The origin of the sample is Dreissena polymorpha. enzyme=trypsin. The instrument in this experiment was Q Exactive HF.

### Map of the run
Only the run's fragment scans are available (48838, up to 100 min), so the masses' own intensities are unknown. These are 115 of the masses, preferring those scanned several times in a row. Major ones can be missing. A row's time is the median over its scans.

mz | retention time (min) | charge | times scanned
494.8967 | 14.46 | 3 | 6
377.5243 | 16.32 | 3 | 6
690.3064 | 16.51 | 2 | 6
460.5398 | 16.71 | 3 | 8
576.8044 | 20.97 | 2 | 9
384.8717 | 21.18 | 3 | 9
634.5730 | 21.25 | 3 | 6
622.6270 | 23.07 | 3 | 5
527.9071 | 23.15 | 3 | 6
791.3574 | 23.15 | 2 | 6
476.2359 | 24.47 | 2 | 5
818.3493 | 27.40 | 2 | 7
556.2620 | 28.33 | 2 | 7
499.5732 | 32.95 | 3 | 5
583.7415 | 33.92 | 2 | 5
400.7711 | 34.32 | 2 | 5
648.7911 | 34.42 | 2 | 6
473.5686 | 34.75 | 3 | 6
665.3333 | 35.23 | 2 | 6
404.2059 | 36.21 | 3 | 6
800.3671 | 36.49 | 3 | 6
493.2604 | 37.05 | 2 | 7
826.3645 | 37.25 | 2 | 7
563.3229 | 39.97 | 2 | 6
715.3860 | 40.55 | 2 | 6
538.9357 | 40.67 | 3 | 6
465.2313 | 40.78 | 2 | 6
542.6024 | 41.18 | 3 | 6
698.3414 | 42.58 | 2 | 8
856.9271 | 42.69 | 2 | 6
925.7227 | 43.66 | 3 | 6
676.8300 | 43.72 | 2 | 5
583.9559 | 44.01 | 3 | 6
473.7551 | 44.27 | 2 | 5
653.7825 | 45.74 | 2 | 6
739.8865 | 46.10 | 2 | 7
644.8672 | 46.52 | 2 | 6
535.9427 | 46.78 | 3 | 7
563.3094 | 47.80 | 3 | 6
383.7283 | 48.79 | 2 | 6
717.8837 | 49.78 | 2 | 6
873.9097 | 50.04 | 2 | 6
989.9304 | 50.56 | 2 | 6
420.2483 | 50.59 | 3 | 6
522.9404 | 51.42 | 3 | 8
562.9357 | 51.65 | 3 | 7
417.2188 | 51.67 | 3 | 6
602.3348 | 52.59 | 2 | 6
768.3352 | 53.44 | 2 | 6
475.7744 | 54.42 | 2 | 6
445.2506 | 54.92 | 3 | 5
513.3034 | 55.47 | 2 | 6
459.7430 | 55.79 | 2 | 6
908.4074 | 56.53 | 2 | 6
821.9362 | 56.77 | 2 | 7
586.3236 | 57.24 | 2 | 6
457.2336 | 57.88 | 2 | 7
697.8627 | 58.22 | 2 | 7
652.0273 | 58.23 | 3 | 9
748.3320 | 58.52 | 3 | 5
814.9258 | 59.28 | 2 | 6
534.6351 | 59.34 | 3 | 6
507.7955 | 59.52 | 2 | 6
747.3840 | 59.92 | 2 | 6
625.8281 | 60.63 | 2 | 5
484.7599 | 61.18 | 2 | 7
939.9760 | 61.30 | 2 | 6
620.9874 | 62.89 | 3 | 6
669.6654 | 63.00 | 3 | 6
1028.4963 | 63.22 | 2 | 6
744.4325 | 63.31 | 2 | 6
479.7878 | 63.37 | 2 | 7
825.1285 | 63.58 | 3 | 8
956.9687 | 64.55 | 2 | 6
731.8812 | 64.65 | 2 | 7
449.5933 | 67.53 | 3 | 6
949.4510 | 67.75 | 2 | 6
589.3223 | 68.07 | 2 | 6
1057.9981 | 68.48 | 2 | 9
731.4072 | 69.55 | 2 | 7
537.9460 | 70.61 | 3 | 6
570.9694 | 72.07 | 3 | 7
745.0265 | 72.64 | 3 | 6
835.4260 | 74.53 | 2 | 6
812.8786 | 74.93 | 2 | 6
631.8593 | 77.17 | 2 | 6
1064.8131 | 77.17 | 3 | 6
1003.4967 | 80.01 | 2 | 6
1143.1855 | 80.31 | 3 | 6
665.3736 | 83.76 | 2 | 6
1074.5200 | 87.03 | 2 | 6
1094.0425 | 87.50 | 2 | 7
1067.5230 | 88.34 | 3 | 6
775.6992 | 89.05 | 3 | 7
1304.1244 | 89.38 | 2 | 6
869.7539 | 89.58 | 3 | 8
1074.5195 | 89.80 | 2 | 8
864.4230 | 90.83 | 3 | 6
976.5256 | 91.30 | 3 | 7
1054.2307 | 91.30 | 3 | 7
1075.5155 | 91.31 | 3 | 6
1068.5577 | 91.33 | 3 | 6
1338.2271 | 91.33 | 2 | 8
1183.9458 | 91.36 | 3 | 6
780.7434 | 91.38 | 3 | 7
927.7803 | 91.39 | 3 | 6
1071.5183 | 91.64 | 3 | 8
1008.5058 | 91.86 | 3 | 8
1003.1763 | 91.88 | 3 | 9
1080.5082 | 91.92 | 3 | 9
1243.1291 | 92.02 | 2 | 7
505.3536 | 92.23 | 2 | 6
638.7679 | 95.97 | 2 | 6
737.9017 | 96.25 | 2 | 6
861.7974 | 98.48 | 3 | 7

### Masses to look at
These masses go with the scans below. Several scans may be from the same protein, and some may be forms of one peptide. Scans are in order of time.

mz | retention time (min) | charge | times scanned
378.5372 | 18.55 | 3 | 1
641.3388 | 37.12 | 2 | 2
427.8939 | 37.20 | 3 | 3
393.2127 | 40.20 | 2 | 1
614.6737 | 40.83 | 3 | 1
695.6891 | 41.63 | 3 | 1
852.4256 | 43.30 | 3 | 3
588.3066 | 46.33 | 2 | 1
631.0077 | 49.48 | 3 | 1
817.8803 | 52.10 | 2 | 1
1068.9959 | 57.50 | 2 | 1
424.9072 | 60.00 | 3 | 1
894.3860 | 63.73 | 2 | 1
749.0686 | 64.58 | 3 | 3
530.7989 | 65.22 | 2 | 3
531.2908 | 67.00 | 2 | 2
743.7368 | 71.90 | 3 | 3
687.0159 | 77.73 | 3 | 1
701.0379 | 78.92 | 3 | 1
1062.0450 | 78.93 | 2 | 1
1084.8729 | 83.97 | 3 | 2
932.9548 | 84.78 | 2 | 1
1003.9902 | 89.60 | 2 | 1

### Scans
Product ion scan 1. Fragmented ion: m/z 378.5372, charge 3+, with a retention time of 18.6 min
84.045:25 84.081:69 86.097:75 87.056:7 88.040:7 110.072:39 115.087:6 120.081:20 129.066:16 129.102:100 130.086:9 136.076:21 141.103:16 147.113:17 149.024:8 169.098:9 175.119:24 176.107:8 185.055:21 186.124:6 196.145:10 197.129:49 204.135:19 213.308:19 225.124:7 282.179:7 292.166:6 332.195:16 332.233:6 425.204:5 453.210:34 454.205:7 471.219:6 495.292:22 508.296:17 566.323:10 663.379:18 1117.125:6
Peptide candidates:
  QIDNPAYKGK (99%)
Annotation:
* 84.045 = imm(Q-NH3)
* 84.081 = imm(K-NH3)
* 86.097 = imm(L/I)
* 87.056 = imm(N)
* 88.040 = imm(D)
* 129.102 = y(1)-H2O
* 130.086 = y(1)-NH3
* 136.076 = imm(Y)
* 147.113 = y(1)
* 186.124 = y(2)-H2O
* 204.135 = y(2)
* 225.124 = b(2)-NH3
* 332.195 = y(6)(2+)
* 332.233 = y(3)
* 453.210 = b(4)-H2O
* 471.219 = b(4)
* 495.292 = y(4)
* 566.323 = y(5)
* 663.379 = y(6)

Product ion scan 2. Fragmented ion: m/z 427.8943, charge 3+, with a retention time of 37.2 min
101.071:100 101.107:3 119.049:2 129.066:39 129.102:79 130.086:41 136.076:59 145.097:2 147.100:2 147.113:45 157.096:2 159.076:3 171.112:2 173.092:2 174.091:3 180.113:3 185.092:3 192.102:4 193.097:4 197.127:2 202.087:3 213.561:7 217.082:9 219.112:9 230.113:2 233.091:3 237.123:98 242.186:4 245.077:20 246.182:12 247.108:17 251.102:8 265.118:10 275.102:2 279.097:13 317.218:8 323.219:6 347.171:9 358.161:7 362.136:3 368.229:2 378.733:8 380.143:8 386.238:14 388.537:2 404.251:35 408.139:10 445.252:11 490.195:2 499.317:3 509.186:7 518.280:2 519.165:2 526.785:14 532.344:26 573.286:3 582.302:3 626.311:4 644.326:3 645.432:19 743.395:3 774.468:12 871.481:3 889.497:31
Peptide candidates:
  GATYDEIKSAVK (99%)
Annotation:
* 101.071 = a(2)
* 101.107 = imm(K)
* 129.066 = b(2)
* 129.102 = y(1)-H2O
* 130.086 = y(1)-NH3
* 136.076 = imm(Y)
* 145.097 = int. AT-CO
* 147.113 = y(1)
* 159.076 = int. SA
* 171.112 = int. AV
* 173.092 = int. AT
* 217.082 = int. DE-CO
* 230.113 = b(3)
* 237.123 = int. TY-CO
* 242.186 = int. IK
* 245.077 = int. DE
* 246.182 = y(2)
* 247.108 = int. TY-H2O
* 251.102 = int. YD-CO
* 265.118 = int. TY
* 279.097 = int. YD
* 317.218 = y(3)
* 323.219 = y(6)(2+)
* 358.161 = int. DEI
* 362.136 = int. TYD-H2O
* 378.733 = y(7)-H2O(2+)
* 380.143 = int. TYD
* 386.238 = y(4)-H2O
* 404.251 = y(4)
* 408.139 = int. YDE
* 445.252 = y(8)(2+)
* 490.195 = b(5)-H2O
* 509.186 = int. TYDE
* 526.785 = y(9)(2+)
* 532.344 = y(5)
* 645.432 = y(6)
* 774.468 = y(7)
* 871.481 = y(8)-H2O
* 889.497 = y(8)

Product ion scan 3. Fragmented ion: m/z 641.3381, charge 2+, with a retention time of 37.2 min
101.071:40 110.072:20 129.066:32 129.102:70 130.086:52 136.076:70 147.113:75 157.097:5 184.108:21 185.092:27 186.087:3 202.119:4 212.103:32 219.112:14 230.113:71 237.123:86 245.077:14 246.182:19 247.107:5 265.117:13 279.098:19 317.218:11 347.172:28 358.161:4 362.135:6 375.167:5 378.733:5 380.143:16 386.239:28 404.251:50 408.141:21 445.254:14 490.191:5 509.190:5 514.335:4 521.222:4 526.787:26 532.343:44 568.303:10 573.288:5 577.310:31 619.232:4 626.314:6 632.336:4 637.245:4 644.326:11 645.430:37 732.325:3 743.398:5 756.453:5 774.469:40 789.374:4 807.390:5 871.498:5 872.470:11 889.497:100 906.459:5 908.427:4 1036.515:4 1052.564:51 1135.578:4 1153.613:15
The same neutral mass as scan 2, in a different charge state and at about the same time. Recurring here: scan 2's y(3), y(4), y(5), y(6), y(7), y(8), y(8)(2+) and y(9)(2+).
Peptide candidates:
  GATYDEIKSAVK (99%)
Annotation:
* 101.071 = a(2)
* 129.066 = b(2)
* 129.102 = y(1)-H2O
* 130.086 = y(1)-NH3
* 136.076 = imm(Y)
* 147.113 = y(1)
* 202.119 = a(3)
* 212.103 = b(3)-H2O
* 230.113 = b(3)
* 237.123 = int. TY-CO
* 245.077 = int. DE
* 246.182 = y(2)
* 247.107 = int. TY-H2O
* 265.117 = int. TY
* 279.098 = int. YD
* 317.218 = y(3)
* 358.161 = int. DEI
* 362.135 = int. TYD-H2O
* 375.167 = b(4)-H2O
* 378.733 = y(7)-H2O(2+)
* 380.143 = int. TYD
* 386.239 = y(4)-H2O
* 404.251 = y(4)
* 408.141 = int. YDE
* 445.254 = y(8)(2+)
* 490.191 = b(5)-H2O
* 509.190 = int. TYDE
* 514.335 = y(5)-H2O
* 521.222 = int. YDEI
* 526.787 = y(9)(2+)
* 532.343 = y(5)
* 568.303 = y(10)-H2O(2+)
* 577.310 = y(10)(2+)
* 619.232 = b(6)-H2O
* 632.336 = p-H2O(2+)
* 637.245 = b(6)
* 645.430 = y(6)
* 732.325 = b(7)-H2O
* 756.453 = y(7)-H2O
* 774.469 = y(7)
* 871.498 = y(8)-H2O
* 872.470 = y(8)-NH3
* 889.497 = y(8)
* 1052.564 = y(9)
* 1153.613 = y(10)

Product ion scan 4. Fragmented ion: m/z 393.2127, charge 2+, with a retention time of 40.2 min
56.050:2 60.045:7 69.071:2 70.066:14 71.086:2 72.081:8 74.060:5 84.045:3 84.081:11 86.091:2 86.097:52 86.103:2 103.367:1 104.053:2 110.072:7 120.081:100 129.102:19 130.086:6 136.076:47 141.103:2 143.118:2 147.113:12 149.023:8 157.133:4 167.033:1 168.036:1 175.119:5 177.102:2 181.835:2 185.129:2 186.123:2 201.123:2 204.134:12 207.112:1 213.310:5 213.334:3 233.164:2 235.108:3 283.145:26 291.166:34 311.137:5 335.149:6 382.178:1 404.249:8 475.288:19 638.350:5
Peptide candidates:
  FYALSGK (99%)
Annotation:
* 60.045 = imm(S)
* 84.081 = imm(K-NH3)
* 86.097 = imm(L/I)
* 120.081 = imm(F)
* 129.102 = y(1)-H2O
* 130.086 = y(1)-NH3
* 136.076 = imm(Y)
* 147.113 = y(1)
* 157.133 = int. AL-CO
* 185.129 = int. AL
* 186.123 = y(2)-H2O
* 201.123 = int. LS
* 204.134 = y(2)
* 207.112 = int. YA-CO
* 235.108 = int. YA
* 283.145 = a(2)
* 291.166 = y(3)
* 311.137 = b(2)
* 382.178 = b(3)
* 404.249 = y(4)
* 475.288 = y(5)
* 638.350 = y(6)

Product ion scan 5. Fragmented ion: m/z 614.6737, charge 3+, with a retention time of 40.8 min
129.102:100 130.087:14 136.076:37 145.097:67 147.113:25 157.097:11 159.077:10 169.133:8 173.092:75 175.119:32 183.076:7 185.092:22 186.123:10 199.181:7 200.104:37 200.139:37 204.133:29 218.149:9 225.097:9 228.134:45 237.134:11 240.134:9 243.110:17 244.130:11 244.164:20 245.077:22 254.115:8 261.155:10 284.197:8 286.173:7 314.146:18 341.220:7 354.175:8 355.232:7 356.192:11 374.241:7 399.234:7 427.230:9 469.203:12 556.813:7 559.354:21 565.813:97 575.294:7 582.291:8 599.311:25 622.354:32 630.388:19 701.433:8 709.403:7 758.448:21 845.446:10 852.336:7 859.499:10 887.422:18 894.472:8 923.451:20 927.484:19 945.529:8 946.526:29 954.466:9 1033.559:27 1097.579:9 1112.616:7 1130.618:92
Peptide candidates:
  TAAQNIIPSSTGAAK(cam)AVGK (90%)
Annotation:
* 129.102 = y(1)-H2O
* 130.087 = y(1)-NH3
* 145.097 = a(2)
* 147.113 = y(1)
* 157.097 = int. VG
* 159.077 = int. TG
* 173.092 = b(2)
* 185.092 = int. PS
* 186.123 = y(2)-H2O
* 200.104 = int. AQ
* 200.139 = int. NI-CO
* 204.133 = y(2)
* 228.134 = int. NI
* 243.110 = int. QN
* 244.130 = b(3)
* 286.173 = y(3)-NH3
* 314.146 = int. AQN
* 341.220 = int. NII
* 354.175 = b(4)-H2O
* 356.192 = int. QNI
* 374.241 = y(4)
* 399.234 = int. AAK(cam)A
* 427.230 = int. AQNI
* 469.203 = b(5)-NH3
* 556.813 = y(12)-H2O(2+)
* 559.354 = y(5)
* 565.813 = y(12)(2+)
* 582.291 = b(6)-NH3
* 599.311 = b(6)
* 622.354 = y(13)(2+)
* 630.388 = y(6)
* 701.433 = y(7)
* 758.448 = y(8)
* 859.499 = y(9)
* 946.526 = y(10)
* 1033.559 = y(11)
* 1112.616 = y(12)-H2O
* 1130.618 = y(12)

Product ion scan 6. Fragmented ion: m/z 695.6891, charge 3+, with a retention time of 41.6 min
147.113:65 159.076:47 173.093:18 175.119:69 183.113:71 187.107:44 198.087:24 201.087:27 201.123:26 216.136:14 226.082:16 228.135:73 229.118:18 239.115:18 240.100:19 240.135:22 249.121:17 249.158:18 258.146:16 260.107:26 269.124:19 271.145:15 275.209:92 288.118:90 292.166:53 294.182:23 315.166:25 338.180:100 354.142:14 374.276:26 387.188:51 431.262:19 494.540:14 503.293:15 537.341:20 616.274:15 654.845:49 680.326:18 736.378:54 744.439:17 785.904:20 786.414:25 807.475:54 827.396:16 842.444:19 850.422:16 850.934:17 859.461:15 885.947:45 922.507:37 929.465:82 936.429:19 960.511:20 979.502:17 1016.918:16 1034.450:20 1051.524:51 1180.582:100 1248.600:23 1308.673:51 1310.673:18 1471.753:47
Peptide candidates:
  GAVSAEVYKEEDAAQYVKK (99%)
Annotation:
* 147.113 = y(1)
* 159.076 = int. SA
* 173.093 = int. AE-CO
* 187.107 = int. VS
* 201.087 = int. AE
* 201.123 = int. EV-CO
* 228.135 = b(3)
* 229.118 = int. EV
* 240.135 = int. KE-H2O
* 258.146 = int. KE
* 275.209 = y(2)
* 288.118 = int. SAE
* 292.166 = int. YK
* 315.166 = b(4)
* 374.276 = y(3)
* 387.188 = int. KEE
* 537.341 = y(4)
* 654.845 = y(11)(2+)
* 736.378 = y(12)(2+)
* 785.904 = y(13)(2+)
* 807.475 = y(7)
* 850.422 = y(14)(2+)
* 885.947 = y(15)(2+)
* 922.507 = y(8)
* 929.465 = y(16)(2+)
* 1051.524 = y(9)
* 1180.582 = y(10)
* 1308.673 = y(11)
* 1471.753 = y(12)

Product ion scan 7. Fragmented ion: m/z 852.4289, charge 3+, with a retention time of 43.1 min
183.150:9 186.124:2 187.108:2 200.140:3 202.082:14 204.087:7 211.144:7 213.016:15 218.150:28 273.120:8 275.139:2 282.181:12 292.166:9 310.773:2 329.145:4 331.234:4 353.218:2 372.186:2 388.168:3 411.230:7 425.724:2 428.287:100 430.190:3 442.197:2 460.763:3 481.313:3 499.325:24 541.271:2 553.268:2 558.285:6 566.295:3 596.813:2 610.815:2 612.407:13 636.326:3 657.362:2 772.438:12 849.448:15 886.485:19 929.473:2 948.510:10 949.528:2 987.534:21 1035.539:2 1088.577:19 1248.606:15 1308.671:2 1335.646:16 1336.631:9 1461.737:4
Peptide candidates:
  YKKTDNVVSNASC(cam)TTNC(cam)LAPLAK (99%)
Annotation:
* 183.150 = int. PL-CO
* 187.108 = int. VS
* 200.140 = y(2)-H2O
* 202.082 = int. SN
* 211.144 = int. PL
* 218.150 = y(2)
* 273.120 = int. SNA
* 275.139 = b(2)-NH3
* 282.181 = int. LAP
* 292.166 = b(2)
* 329.145 = int. DNV
* 331.234 = y(3)
* 353.218 = int. APLA
* 372.186 = int. VSNA
* 388.168 = int. NC(cam)L
* 428.287 = y(4)
* 430.190 = int. TDNV
* 499.325 = y(5)
* 566.295 = b(10)-H2O(2+)
* 610.815 = b(11)(2+)
* 612.407 = y(6)
* 772.438 = y(7)
* 849.448 = b(7)
* 886.485 = y(8)
* 948.510 = b(8)
* 987.534 = y(9)
* 1035.539 = b(9)
* 1088.577 = y(10)
* 1248.606 = y(11)
* 1335.646 = y(12)

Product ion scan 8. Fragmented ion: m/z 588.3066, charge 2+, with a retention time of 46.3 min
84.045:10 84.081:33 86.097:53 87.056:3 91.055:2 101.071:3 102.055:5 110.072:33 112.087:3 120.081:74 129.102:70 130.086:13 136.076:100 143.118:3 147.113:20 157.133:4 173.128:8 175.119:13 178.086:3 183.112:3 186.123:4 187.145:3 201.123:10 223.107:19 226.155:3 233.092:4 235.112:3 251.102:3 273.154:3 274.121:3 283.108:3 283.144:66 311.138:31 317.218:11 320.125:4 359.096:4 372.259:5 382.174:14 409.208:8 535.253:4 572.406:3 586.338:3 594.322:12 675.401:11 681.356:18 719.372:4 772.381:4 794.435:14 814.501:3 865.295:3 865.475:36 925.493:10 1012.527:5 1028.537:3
Relative to scan 4, the neutral mass is about 390.19 Da heavier. Recurring here: scan 4's b(2), b(3) and y(1). Shifted by that mass: scan 4's y(2) to 594.322 (y(5) here), y(3) to 681.356 (y(6) here), y(4) to 794.435 (y(7) here), y(5) to 865.475 (y(8) here), y(6) to 1028.537 (y(9) here).
Peptide candidates:
  FYALSGKFDK (99%)
Annotation:
* 84.081 = imm(K-NH3)
* 86.097 = imm(L/I)
* 120.081 = imm(F)
* 129.102 = y(1)-H2O
* 130.086 = y(1)-NH3
* 136.076 = imm(Y)
* 147.113 = y(1)
* 173.128 = int. LS-CO
* 183.112 = int. LS-H2O
* 186.123 = int. GK
* 201.123 = int. LS
* 273.154 = int. SGK
* 283.144 = a(2)
* 311.138 = b(2)
* 382.174 = b(3)
* 409.208 = y(3)
* 594.322 = y(5)
* 681.356 = y(6)
* 794.435 = y(7)
* 865.475 = y(8)
* 1028.537 = y(9)

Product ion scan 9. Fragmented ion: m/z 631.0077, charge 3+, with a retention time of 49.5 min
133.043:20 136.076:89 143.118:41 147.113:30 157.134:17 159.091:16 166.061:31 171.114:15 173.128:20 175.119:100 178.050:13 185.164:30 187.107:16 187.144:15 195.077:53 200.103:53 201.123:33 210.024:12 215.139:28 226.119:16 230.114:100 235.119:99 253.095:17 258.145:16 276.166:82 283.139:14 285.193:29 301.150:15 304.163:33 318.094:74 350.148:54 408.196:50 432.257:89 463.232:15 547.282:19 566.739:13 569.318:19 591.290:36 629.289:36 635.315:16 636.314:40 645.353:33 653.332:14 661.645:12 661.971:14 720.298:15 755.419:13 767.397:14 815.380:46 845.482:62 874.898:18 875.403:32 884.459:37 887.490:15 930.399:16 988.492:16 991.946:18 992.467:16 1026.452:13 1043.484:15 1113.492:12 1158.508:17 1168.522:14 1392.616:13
Peptide candidates: not identified

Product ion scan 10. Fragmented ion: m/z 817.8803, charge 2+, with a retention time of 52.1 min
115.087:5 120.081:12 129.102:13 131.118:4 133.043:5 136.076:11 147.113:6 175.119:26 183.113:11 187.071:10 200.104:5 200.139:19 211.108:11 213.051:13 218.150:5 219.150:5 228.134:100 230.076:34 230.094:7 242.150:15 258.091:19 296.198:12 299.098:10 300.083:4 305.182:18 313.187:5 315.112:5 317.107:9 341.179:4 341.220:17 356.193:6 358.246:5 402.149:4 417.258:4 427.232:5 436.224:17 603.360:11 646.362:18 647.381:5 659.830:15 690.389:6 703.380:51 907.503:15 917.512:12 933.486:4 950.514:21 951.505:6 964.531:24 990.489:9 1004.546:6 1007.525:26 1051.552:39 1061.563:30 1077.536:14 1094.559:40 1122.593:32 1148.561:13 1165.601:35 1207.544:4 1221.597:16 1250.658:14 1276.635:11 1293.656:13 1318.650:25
Peptide candidates:
  NDSPC(cam)GSTIGPIMSAK (99%)
Annotation:
* 129.102 = y(1)-H2O
* 133.043 = imm(C(cam))
* 147.113 = y(1)
* 200.139 = y(2)-H2O
* 213.051 = b(2)-NH3
* 218.150 = y(2)
* 230.076 = b(2)
* 299.098 = b(3)-H2O
* 300.083 = b(3)-NH3
* 305.182 = y(3)
* 315.112 = int. PC(cam)G
* 317.107 = b(3)
* 436.224 = y(4)
* 646.362 = y(6)
* 659.830 = y(13)(2+)
* 703.380 = y(7)
* 917.512 = y(9)
* 1004.546 = y(10)
* 1061.563 = y(11)
* 1221.597 = y(12)
* 1318.650 = y(13)

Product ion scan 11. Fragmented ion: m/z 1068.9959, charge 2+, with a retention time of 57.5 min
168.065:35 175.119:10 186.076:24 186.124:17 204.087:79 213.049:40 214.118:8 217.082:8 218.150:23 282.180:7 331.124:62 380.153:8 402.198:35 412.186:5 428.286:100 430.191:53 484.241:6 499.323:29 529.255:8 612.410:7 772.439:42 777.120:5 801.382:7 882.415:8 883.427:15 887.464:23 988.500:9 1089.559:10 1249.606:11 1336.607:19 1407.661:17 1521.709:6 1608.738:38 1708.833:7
Relative to scan 7, this peptide measures about 418.29 Da lighter. Recurring here: scan 7's y(2), y(4), y(5), y(6) and y(7).
Peptide candidates:
  TDNVVSNASC(cam)TTN(deam)C(cam)LAPLAK (99%)
Annotation:
* 186.124 = int. NV-CO
* 214.118 = int. NV
* 217.082 = b(2)
* 218.150 = y(2)
* 282.180 = int. LAP
* 331.124 = b(3)
* 402.198 = a(4)
* 412.186 = b(4)-H2O
* 428.286 = y(4)
* 430.191 = b(4)
* 499.323 = y(5)
* 529.255 = b(5)
* 612.410 = y(6)
* 772.439 = y(7)
* 801.382 = b(8)
* 887.464 = y(8)
* 1089.559 = y(10)
* 1407.661 = y(13)
* 1521.709 = y(14)
* 1608.738 = y(15)

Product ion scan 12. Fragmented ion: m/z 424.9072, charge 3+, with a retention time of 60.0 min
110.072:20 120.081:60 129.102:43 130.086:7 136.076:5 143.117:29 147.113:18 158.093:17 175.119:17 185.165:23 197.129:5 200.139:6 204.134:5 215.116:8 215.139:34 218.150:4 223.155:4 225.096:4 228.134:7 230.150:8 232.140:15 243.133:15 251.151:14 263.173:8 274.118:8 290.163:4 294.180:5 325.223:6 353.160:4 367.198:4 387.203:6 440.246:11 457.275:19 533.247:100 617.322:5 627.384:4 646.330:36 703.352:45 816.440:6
Peptide candidates:
  TKINIGIN(-nh3)GFGR (70%)
  something else (30%)
Annotation:
* 120.081 = imm(F)
* 158.093 = y(1)-NH3
* 175.119 = y(1)
* 200.139 = int. IN-CO
* 215.116 = y(2)-NH3
* 228.134 = int. IN
* 230.150 = b(2)
* 232.140 = y(2)
* 325.223 = b(3)-H2O
* 440.246 = b(4)-NH3
* 457.275 = b(4)
* 533.247 = y(5)
* 627.384 = b(6)
* 646.330 = y(6)
* 703.352 = y(7)
* 816.440 = y(8)

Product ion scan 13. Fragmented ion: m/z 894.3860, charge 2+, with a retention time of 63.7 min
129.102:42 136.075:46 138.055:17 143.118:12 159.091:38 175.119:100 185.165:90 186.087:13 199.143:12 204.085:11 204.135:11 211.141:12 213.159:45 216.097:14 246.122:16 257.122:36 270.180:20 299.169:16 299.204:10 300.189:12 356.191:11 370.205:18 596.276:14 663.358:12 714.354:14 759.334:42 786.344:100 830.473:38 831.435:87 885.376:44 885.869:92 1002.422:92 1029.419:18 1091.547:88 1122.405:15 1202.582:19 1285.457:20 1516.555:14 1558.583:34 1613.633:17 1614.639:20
Peptide candidates:
  LVSWYDNEYGYSNR and a sodium ion in place of a proton (+21.982 Da), position not fixed by the fragments (40%)
  something else (60%)
Annotation:
* 136.075 = imm(Y)
* 159.091 = imm(W)
* 175.119 = y(1)
* 185.165 = a(2)
* 213.159 = b(2)
* 300.189 = b(3)
* 596.276 = y(5)
* 759.334 = y(6)
* 786.344 = b(6)
* 885.376 = p-H2O(2+)
* 885.869 = p-NH3(2+)
* 1002.422 = y(8)
* 1029.419 = b(8)
* 1122.405 = y(9)-NH3
* 1285.457 = y(10)-NH3
* 1558.583 = y(12)-NH3
* 1613.633 = b(13)
* 1614.639 = b(13) iso1

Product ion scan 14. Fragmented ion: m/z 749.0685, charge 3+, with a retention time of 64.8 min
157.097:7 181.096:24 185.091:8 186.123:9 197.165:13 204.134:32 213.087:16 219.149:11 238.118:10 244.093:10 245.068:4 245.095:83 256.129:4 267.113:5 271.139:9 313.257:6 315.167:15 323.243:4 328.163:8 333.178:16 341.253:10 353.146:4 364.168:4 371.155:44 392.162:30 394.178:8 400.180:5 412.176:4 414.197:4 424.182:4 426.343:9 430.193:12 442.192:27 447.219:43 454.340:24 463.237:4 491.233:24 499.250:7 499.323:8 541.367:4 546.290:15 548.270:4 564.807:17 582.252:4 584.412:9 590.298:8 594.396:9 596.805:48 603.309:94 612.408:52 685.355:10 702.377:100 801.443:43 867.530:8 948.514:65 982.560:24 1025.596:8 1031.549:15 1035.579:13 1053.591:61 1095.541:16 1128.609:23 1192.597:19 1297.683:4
Peptide candidates:
  KVIISAPSADAPM(ox)FVVGVNEGK (99%)
Annotation:
* 157.097 = int. VG
* 185.091 = int. PS
* 186.123 = y(2)-H2O
* 204.134 = y(2)
* 238.118 = int. SAP-H2O
* 244.093 = int. NE
* 245.095 = int. PM(ox)
* 256.129 = int. SAP
* 271.139 = int. GVN
* 313.257 = a(3)
* 315.167 = y(3)-H2O
* 323.243 = b(3)-H2O
* 333.178 = y(3)
* 341.253 = b(3)
* 371.155 = int. PSAD
* 392.162 = int. PM(ox)F
* 394.178 = int. M(ox)FV
* 400.180 = int. GVNE
* 426.343 = a(4)
* 430.193 = y(4)-NH3
* 442.192 = int. PSADA
* 447.219 = y(4)
* 454.340 = b(4)
* 491.233 = int. PM(ox)FV
* 541.367 = b(5)
* 546.290 = y(5)
* 548.270 = y(10)(2+)
* 564.807 = y(11)-CH4SO(2+)
* 584.412 = a(6)
* 590.298 = int. PM(ox)FVV
* 594.396 = b(6)-H2O
* 596.805 = y(11)(2+)
* 603.309 = y(6)
* 612.408 = b(6)
* 685.355 = y(7)-NH3
* 702.377 = y(7)
* 801.443 = y(8)
* 867.530 = b(9)
* 948.514 = y(9)
* 982.560 = b(10)
* 1025.596 = a(11)
* 1031.549 = y(10)-CH4SO
* 1035.579 = b(11)-H2O
* 1053.591 = b(11)
* 1095.541 = y(10)
* 1128.609 = y(11)-CH4SO
* 1192.597 = y(11)
* 1297.683 = b(13)

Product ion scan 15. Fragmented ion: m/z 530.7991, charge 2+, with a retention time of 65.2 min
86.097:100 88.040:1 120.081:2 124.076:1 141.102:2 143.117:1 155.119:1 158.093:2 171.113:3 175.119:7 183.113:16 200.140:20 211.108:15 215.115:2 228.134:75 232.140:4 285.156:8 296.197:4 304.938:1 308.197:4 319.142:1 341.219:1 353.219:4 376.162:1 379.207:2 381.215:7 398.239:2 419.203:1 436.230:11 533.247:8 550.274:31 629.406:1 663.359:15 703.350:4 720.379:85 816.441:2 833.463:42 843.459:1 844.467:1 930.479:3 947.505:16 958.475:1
Peptide candidates:
  INIGINGFGR (99%)
Annotation:
* 86.097 = imm(L/I)
* 120.081 = imm(F)
* 143.117 = int. IG-CO
* 158.093 = y(1)-NH3
* 171.113 = int. IG
* 175.119 = y(1)
* 200.140 = a(2)
* 211.108 = b(2)-NH3
* 215.115 = y(2)-NH3
* 228.134 = b(2)
* 232.140 = y(2)
* 285.156 = int. NIG
* 319.142 = int. NGF
* 341.219 = b(3)
* 376.162 = int. NGFG
* 379.207 = y(3)
* 381.215 = b(4)-NH3
* 398.239 = b(4)
* 419.203 = y(4)-NH3
* 436.230 = y(4)
* 533.247 = y(5)-NH3
* 550.274 = y(5)
* 663.359 = y(6)
* 703.350 = y(7)-NH3
* 720.379 = y(7)
* 816.441 = y(8)-NH3
* 833.463 = y(8)
* 930.479 = y(9)-NH3
* 947.505 = y(9)

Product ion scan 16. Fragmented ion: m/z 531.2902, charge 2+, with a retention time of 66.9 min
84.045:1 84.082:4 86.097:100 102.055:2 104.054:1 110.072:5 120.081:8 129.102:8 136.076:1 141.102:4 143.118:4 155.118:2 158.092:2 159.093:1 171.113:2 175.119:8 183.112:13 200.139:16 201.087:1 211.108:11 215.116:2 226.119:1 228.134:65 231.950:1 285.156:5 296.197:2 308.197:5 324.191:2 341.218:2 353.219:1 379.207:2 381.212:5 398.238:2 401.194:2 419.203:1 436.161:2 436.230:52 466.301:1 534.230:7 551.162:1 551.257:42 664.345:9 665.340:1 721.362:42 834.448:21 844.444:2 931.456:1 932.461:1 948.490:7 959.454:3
Against scan 15, the neutral mass is about 0.98 Da heavier. The peaks in common include that scan's b(2), b(3), b(4), y(1), y(3) and y(4). Moved by the same mass: scan 15's y(5) to 551.257, y(6) to 664.345, y(7) to 721.362, y(8) to 834.448, y(9) to 948.490.
Peptide candidates:
  INIGIN(deam)GFGR (99%)
Annotation:
* 86.097 = imm(L/I)
* 120.081 = imm(F)
* 143.118 = int. IG-CO
* 158.092 = y(1)-NH3
* 171.113 = int. IG
* 175.119 = y(1)
* 200.139 = a(2)
* 211.108 = b(2)-NH3
* 215.116 = y(2)-NH3
* 228.134 = b(2)
* 285.156 = int. NIG
* 324.191 = b(3)-NH3
* 341.218 = b(3)
* 379.207 = y(3)
* 381.212 = b(4)-NH3
* 398.238 = b(4)
* 419.203 = y(4)-NH3
* 436.230 = y(4)
* 534.230 = y(5)-NH3
* 551.257 = y(5)
* 664.345 = y(6)
* 721.362 = y(7)
* 834.448 = y(8)
* 931.456 = y(9)-NH3
* 932.461 = y(9)-NH3 iso1
* 948.490 = y(9)

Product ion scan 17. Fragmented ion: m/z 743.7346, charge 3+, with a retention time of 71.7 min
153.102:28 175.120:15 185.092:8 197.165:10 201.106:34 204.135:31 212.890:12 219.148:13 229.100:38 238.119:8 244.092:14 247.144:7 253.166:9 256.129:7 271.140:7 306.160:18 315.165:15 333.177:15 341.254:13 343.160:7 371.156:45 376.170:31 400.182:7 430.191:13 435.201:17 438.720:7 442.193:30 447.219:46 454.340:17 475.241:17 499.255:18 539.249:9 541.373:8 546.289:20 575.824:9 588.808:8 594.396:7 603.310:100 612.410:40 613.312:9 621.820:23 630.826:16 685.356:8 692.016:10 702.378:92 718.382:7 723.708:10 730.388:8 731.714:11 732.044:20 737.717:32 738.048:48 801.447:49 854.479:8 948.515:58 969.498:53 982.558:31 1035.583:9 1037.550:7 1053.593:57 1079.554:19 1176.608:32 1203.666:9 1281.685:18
Compared with scan 14, this peptide measures about 16.00 Da lighter. Shared peaks include scan 14's y(2), y(3), y(4), y(5), y(6), y(7), y(8) and y(9). Shifted by that mass, divided by the ion's charge: that scan's b(13) to 1281.685, y(10) to 1079.554, y(11) to 1176.608, y(11)(2+) to 588.808.
Peptide candidates:
  KVIISAPSADAPMFVVGVNEGK (99%)
Annotation:
* 185.092 = int. PS
* 201.106 = int. PM-CO
* 204.135 = y(2)
* 219.148 = int. FV-CO
* 229.100 = int. PM
* 238.119 = int. SAP-H2O
* 244.092 = int. NE
* 247.144 = int. FV
* 256.129 = int. SAP
* 271.140 = int. GVN
* 315.165 = y(3)-H2O
* 333.177 = y(3)
* 341.254 = b(3)
* 343.160 = int. VNE
* 371.156 = int. PSAD
* 376.170 = int. PMF
* 400.182 = int. GVNE
* 430.191 = y(4)-NH3
* 442.193 = int. PSADA
* 447.219 = y(4)
* 454.340 = b(4)
* 475.241 = int. PMFV
* 539.249 = int. PSADAP
* 541.373 = b(5)
* 546.289 = y(5)
* 575.824 = b(12)(2+)
* 588.808 = y(11)(2+)
* 594.396 = b(6)-H2O
* 603.310 = y(6)
* 612.410 = b(6)
* 685.356 = y(7)-NH3
* 702.378 = y(7)
* 801.447 = y(8)
* 948.515 = y(9)
* 982.558 = b(10)
* 1035.583 = b(11)-H2O
* 1053.593 = b(11)
* 1079.554 = y(10)
* 1176.608 = y(11)
* 1281.685 = b(13)

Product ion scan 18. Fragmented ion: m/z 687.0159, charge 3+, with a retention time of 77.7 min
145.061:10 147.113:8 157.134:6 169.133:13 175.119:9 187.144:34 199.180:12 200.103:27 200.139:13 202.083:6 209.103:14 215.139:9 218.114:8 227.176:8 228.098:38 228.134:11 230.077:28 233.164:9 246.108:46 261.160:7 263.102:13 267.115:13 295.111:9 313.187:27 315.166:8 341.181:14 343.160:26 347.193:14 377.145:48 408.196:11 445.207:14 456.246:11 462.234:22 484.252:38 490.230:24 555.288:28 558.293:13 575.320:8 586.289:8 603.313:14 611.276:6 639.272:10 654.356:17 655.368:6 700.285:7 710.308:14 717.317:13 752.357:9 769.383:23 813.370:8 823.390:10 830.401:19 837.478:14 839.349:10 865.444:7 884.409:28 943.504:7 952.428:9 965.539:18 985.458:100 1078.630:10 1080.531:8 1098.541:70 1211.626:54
Peptide candidates:
  SGTIFDNILITDDVAHAEK (99%)
Annotation:
* 145.061 = b(2)
* 147.113 = y(1)
* 187.144 = int. TI-CO
* 199.180 = int. IL-CO
* 200.139 = int. NI-CO
* 202.083 = int. DN-CO
* 209.103 = int. AH
* 215.139 = int. TI
* 218.114 = a(3)
* 227.176 = int. IL
* 228.098 = b(3)-H2O
* 228.134 = int. NI
* 230.077 = int. DN
* 233.164 = int. IF-CO
* 246.108 = b(3)
* 261.160 = int. IF
* 263.102 = int. FD
* 341.181 = b(4)-H2O
* 343.160 = int. DNI
* 347.193 = y(3)
* 377.145 = int. FDN
* 456.246 = int. DNIL
* 484.252 = y(4)
* 490.230 = int. IFDN
* 555.288 = y(5)
* 654.356 = y(6)
* 717.317 = b(7)-H2O
* 752.357 = y(7)-NH3
* 769.383 = y(7)
* 830.401 = b(8)-H2O
* 884.409 = y(8)
* 985.458 = y(9)
* 1080.531 = y(10)-H2O
* 1098.541 = y(10)
* 1211.626 = y(11)

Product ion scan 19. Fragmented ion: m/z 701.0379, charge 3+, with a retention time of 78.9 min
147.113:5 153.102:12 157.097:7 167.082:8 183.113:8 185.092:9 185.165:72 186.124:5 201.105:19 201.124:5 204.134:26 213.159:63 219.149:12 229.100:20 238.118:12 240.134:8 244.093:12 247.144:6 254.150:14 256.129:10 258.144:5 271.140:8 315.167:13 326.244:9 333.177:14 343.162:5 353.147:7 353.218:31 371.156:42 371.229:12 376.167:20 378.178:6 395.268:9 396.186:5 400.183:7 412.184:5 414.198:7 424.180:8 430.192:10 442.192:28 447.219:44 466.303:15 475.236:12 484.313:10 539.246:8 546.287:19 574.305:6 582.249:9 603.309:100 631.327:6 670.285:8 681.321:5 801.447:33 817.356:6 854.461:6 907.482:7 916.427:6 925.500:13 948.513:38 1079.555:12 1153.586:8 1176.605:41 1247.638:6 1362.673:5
Against scan 17, the neutral mass is about 128.09 Da lighter. Recurring here: that scan's y(3), y(4), y(5), y(6), y(8), y(9), y(10) and y(11). Shifted by that mass: scan 17's b(3) to 213.159 (b(2) here), b(4) to 326.244 (b(3) here), b(6) to 484.313 (b(5) here), b(10) to 854.461 (b(9) here), b(11) to 925.500 (b(10) here).
Peptide candidates:
  VIISAPSADAPMFVVGVNEGK (99%)
Annotation:
* 147.113 = y(1)
* 157.097 = int. VG
* 167.082 = int. PS-H2O
* 183.113 = int. IS-H2O
* 185.092 = int. PS
* 185.165 = a(2)
* 186.124 = y(2)-H2O
* 201.105 = int. PM-CO
* 201.124 = int. IS
* 204.134 = y(2)
* 213.159 = b(2)
* 219.149 = int. FV-CO
* 229.100 = int. PM
* 238.118 = int. SAP-H2O
* 244.093 = int. NE
* 247.144 = int. FV
* 256.129 = int. SAP
* 271.140 = int. GVN
* 315.167 = y(3)-H2O
* 326.244 = b(3)
* 333.177 = y(3)
* 343.162 = int. VNE
* 371.156 = int. PSAD
* 376.167 = int. PMF
* 395.268 = b(4)-H2O
* 400.183 = int. GVNE
* 430.192 = y(4)-NH3
* 442.192 = int. PSADA
* 447.219 = y(4)
* 466.303 = b(5)-H2O
* 475.236 = int. PMFV
* 484.313 = b(5)
* 539.246 = int. PSADAP
* 546.287 = y(5)
* 574.305 = int. PMFVV
* 603.309 = y(6)
* 631.327 = int. PMFVVG
* 801.447 = y(8)
* 854.461 = b(9)
* 907.482 = b(10)-H2O
* 925.500 = b(10)
* 948.513 = y(9)
* 1079.555 = y(10)
* 1153.586 = b(12)
* 1176.605 = y(11)
* 1247.638 = y(12)
* 1362.673 = y(13)

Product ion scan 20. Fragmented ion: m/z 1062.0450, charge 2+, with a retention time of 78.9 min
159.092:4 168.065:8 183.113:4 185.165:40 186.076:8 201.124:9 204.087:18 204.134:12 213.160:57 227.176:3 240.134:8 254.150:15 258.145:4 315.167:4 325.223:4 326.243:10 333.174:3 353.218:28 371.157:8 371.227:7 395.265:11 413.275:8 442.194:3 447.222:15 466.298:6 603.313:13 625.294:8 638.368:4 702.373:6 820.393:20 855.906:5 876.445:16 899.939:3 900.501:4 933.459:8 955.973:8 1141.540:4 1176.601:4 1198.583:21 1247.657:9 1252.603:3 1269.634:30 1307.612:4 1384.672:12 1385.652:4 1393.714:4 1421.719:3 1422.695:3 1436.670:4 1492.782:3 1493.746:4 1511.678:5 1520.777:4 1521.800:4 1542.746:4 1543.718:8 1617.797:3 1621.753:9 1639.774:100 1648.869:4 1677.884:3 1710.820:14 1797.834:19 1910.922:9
Relative to scan 19, this peptide measures about 21.98 Da heavier. Recurring here: scan 19's b(2), b(3), y(2), y(3), y(4), y(6), y(11) and y(12). Moved by the same mass: that scan's b(9) to 876.445, y(13) to 1384.672.
Peptide candidates:
  VIISAPSADAPMFVVGVNEGK + a sodium ion in place of a proton (+21.982 Da) (site open) (90%)
Annotation:
* 183.113 = int. IS-H2O
* 185.165 = a(2)
* 201.124 = int. IS
* 204.134 = y(2)
* 213.160 = b(2)
* 227.176 = int. II
* 315.167 = y(3)-H2O
* 326.243 = b(3)
* 333.174 = y(3)
* 395.265 = b(4)-H2O
* 413.275 = b(4)
* 447.222 = y(4)
* 466.298 = b(5)-H2O
* 603.313 = y(6)
* 702.373 = y(7)
* 820.393 = y(16)(2+)
* 855.906 = y(17)(2+)
* 876.445 = b(9)
* 955.973 = y(19)(2+)
* 1176.601 = y(11)
* 1247.657 = y(12)
* 1384.672 = y(13)
* 1393.714 = a(14)
* 1421.719 = b(14)
* 1492.782 = a(15)
* 1520.777 = b(15)
* 1542.746 = y(15)
* 1621.753 = y(16)-H2O
* 1639.774 = y(16)
* 1710.820 = y(17)
* 1797.834 = y(18)
* 1910.922 = y(19)

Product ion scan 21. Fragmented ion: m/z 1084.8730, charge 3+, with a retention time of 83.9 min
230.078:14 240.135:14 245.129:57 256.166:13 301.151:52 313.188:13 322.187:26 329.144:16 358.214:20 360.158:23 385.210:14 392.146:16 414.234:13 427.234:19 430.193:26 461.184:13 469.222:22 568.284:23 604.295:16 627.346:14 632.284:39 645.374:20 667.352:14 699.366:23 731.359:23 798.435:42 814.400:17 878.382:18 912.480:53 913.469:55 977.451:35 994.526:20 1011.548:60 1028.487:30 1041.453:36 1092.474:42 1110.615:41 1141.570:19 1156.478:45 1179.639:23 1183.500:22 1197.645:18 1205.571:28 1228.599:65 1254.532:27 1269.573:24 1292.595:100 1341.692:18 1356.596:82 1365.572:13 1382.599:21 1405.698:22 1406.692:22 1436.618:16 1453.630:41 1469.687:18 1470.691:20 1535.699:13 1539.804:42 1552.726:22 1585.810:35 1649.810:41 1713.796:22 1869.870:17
Peptide candidates:
  AALEKGEVNVVSINDPFISLDYM(ox)VYM(ox)FR (99%)
Annotation:
* 230.078 = int. ND
* 245.129 = int. PF
* 256.166 = b(3)
* 313.188 = int. VNV
* 322.187 = y(2)
* 358.214 = int. PFI
* 360.158 = int. DPF
* 385.210 = b(4)
* 414.234 = int. KGEV
* 430.193 = int. SIND
* 469.222 = y(3)
* 568.284 = y(4)-CH4SO
* 632.284 = y(4)
* 667.352 = y(5)-CH4SO
* 699.366 = b(7)
* 731.359 = y(5)
* 798.435 = b(8)
* 878.382 = y(6)
* 912.480 = b(9)
* 977.451 = y(7)-CH4SO
* 994.526 = b(10)-NH3
* 1011.548 = b(10)
* 1028.487 = y(16)(2+)
* 1041.453 = y(7)
* 1110.615 = b(11)
* 1156.478 = y(8)
* 1179.639 = b(12)-H2O
* 1197.645 = b(12)
* 1205.571 = y(9)-CH4SO
* 1269.573 = y(9)
* 1292.595 = y(10)-CH4SO
* 1356.596 = y(10)
* 1469.687 = y(11)
* 1470.691 = y(11) iso1
* 1539.804 = b(15)
* 1649.810 = y(13)-CH4SO
* 1713.796 = y(13)

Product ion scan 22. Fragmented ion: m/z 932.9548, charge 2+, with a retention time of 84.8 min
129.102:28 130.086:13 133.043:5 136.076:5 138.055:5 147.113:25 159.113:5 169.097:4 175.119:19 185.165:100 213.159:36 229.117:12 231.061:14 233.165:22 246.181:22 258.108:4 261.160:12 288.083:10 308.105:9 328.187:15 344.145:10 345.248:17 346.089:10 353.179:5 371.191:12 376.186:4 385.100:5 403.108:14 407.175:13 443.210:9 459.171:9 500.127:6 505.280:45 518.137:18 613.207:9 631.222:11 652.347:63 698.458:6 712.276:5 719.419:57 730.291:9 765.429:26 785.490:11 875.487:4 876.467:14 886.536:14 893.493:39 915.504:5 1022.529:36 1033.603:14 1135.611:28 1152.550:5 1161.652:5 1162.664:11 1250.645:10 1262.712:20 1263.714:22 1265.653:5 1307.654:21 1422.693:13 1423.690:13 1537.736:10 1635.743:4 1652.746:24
Peptide candidates:
  VLDDDGDLEQIFC(cam)VVK (99%)
Annotation:
* 129.102 = y(1)-H2O
* 130.086 = y(1)-NH3
* 133.043 = imm(C(cam))
* 147.113 = y(1)
* 185.165 = a(2)
* 213.159 = b(2)
* 229.117 = int. LD
* 231.061 = int. DD
* 233.165 = int. IF-CO
* 246.181 = y(2)
* 258.108 = int. EQ
* 261.160 = int. IF
* 288.083 = int. DDG
* 308.105 = int. FC(cam)
* 328.187 = b(3)
* 344.145 = int. LDD
* 345.248 = y(3)
* 346.089 = int. DDD
* 353.179 = int. LEQ-H2O
* 371.191 = int. LEQ
* 403.108 = int. DDDG
* 407.175 = int. FC(cam)V
* 443.210 = b(4)
* 459.171 = int. LDDD
* 505.280 = y(4)
* 652.347 = y(5)
* 712.276 = b(7)-H2O
* 730.291 = b(7)
* 765.429 = y(6)
* 876.467 = y(7)-NH3
* 893.493 = y(7)
* 1022.529 = y(8)
* 1135.611 = y(9)
* 1250.645 = y(10)
* 1307.654 = y(11)
* 1422.693 = y(12)
* 1423.690 = y(12) iso1
* 1537.736 = y(13)
* 1635.743 = y(14)-NH3
* 1652.746 = y(14)

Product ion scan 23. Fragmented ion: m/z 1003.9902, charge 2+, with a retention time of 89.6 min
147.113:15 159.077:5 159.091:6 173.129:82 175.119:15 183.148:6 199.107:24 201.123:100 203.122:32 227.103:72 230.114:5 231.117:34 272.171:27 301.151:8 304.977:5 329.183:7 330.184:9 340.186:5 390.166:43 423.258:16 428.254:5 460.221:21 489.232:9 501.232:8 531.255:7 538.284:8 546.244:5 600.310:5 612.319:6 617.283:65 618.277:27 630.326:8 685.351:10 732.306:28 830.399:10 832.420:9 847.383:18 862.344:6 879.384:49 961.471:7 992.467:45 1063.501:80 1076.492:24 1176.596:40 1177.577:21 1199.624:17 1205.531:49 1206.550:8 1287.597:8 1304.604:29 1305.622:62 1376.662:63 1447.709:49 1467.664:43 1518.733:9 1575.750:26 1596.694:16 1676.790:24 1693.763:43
Peptide candidates:
  TVLPEYVEDEFFDYLK (99%)
Annotation:
* 147.113 = y(1)
* 173.129 = a(2)
* 201.123 = b(2)
* 340.186 = int. LPE
* 390.166 = int. PEY
* 423.258 = y(3)
* 489.232 = int. PEYV
* 538.284 = y(4)
* 618.277 = int. PEYVE
* 685.351 = y(5)
* 832.420 = y(6)
* 847.383 = y(13)(2+)
* 961.471 = y(7)
* 1076.492 = y(8)
* 1205.531 = y(9)
* 1304.604 = y(10)
* 1467.664 = y(11)
* 1596.694 = y(12)
* 1693.763 = y(13)
Apparently also in the isolation window: MVVTGAAAEIALFDAC(cam)NPR/2 at m/z 1003.50, with y(1) 175.119, b(2) 231.117, y(2) 272.171, b(3) 330.184, y(4) 546.244, y(5) 617.283, b(7) 630.326, y(6) 732.306, y(9) 1063.501, y(11) 1305.622, y(12) 1376.662, y(14) 1518.733, y(15) 1575.750

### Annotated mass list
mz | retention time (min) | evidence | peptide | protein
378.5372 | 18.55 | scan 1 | QIDNPAYKGK | Calreticulin (A0A9D4RI67)
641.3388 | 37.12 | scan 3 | GATYDEIKSAVK | Glyceraldehyde-3-phosphate dehydrogenase (A0A9D4GTI0)
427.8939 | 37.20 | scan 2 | GATYDEIKSAVK | Glyceraldehyde-3-phosphate dehydrogenase (A0A9D4GTI0)
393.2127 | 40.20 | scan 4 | FYALSGK | Calreticulin (A0A9D4RI67)
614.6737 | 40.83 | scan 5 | TAAQNIIPSSTGAAK(cam)AVGK | Glyceraldehyde-3-phosphate dehydrogenase (A0A9D4GTI0)
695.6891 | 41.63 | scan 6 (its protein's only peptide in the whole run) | GAVSAEVYKEEDAAQYVKK | Cyclic nucleotide-binding domain-containing protein (A0A9D4LN96) (rests on one peptide)
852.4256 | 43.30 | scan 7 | YKKTDNVVSNASC(cam)TTNC(cam)LAPLAK | Glyceraldehyde-3-phosphate dehydrogenase (A0A9D4GTI0)
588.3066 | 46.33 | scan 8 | FYALSGKFDK | Calreticulin (A0A9D4RI67)
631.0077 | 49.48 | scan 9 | unassigned | -
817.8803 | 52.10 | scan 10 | NDSPC(cam)GSTIGPIMSAK | Aspartyl aminopeptidase (A0A9D3YJQ0)
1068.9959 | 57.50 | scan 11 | TDNVVSNASC(cam)TTN(deam)C(cam)LAPLAK | Glyceraldehyde-3-phosphate dehydrogenase (A0A9D4GTI0)
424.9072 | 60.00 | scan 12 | TKINIGIN(-nh3)GFGR (uncertain) | Glyceraldehyde-3-phosphate dehydrogenase (A0A9D4GTI0), if the peptide is right
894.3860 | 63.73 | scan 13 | LVSWYDNEYGYSNR with a sodium ion in place of a proton (+21.982 Da); the site is not settled (only a guess) | Glyceraldehyde-3-phosphate dehydrogenase (A0A9D4GTI0), if the peptide is right
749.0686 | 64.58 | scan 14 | KVIISAPSADAPM(ox)FVVGVNEGK | Glyceraldehyde-3-phosphate dehydrogenase (A0A9D4GTI0)
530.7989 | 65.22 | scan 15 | INIGINGFGR | Glyceraldehyde-3-phosphate dehydrogenase (A0A9D4GTI0)
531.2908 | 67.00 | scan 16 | INIGIN(deam)GFGR | Glyceraldehyde-3-phosphate dehydrogenase (A0A9D4GTI0)
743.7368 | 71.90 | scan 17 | KVIISAPSADAPMFVVGVNEGK | Glyceraldehyde-3-phosphate dehydrogenase (A0A9D4GTI0)
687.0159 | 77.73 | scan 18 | SGTIFDNILITDDVAHAEK | Calreticulin (A0A9D4RI67)
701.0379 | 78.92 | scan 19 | VIISAPSADAPMFVVGVNEGK | Glyceraldehyde-3-phosphate dehydrogenase (A0A9D4GTI0)
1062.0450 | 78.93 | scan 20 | VIISAPSADAPMFVVGVNEGK plus a sodium ion in place of a proton (+21.982 Da), site not determined | Glyceraldehyde-3-phosphate dehydrogenase (A0A9D4GTI0)
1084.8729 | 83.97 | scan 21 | AALEKGEVNVVSINDPFISLDYM(ox)VYM(ox)FR | Glyceraldehyde-3-phosphate dehydrogenase (A0A9D4GTI0)
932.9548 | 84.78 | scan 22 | VLDDDGDLEQIFC(cam)VVK | Calx-beta domain-containing protein (A0A9D4K552)
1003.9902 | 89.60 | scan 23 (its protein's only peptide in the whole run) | TVLPEYVEDEFFDYLK | Nicotinate phosphoribosyltransferase (A0A9D4D8H3) (rests on one peptide)

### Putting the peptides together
- Scans 1, 4, 8 and 18: 4 peptides of Calreticulin (DPMN_030533, A0A9D4RI67). These scans cover residues 75-84, 280-289 and 324-342 of its 416 residues.
- Scans 2, 3, 5, 7, 11, 14, 15, 16, 17, 19, 20 and 21: 8 peptides of Glyceraldehyde-3-phosphate dehydrogenase (DPMN_123012, A0A9D4GTI0). These scans cover residues 4-13, 21-48, 118-162, 201-219 and 252-263 of its 337 residues. Scans 12 and 13 may belong here too.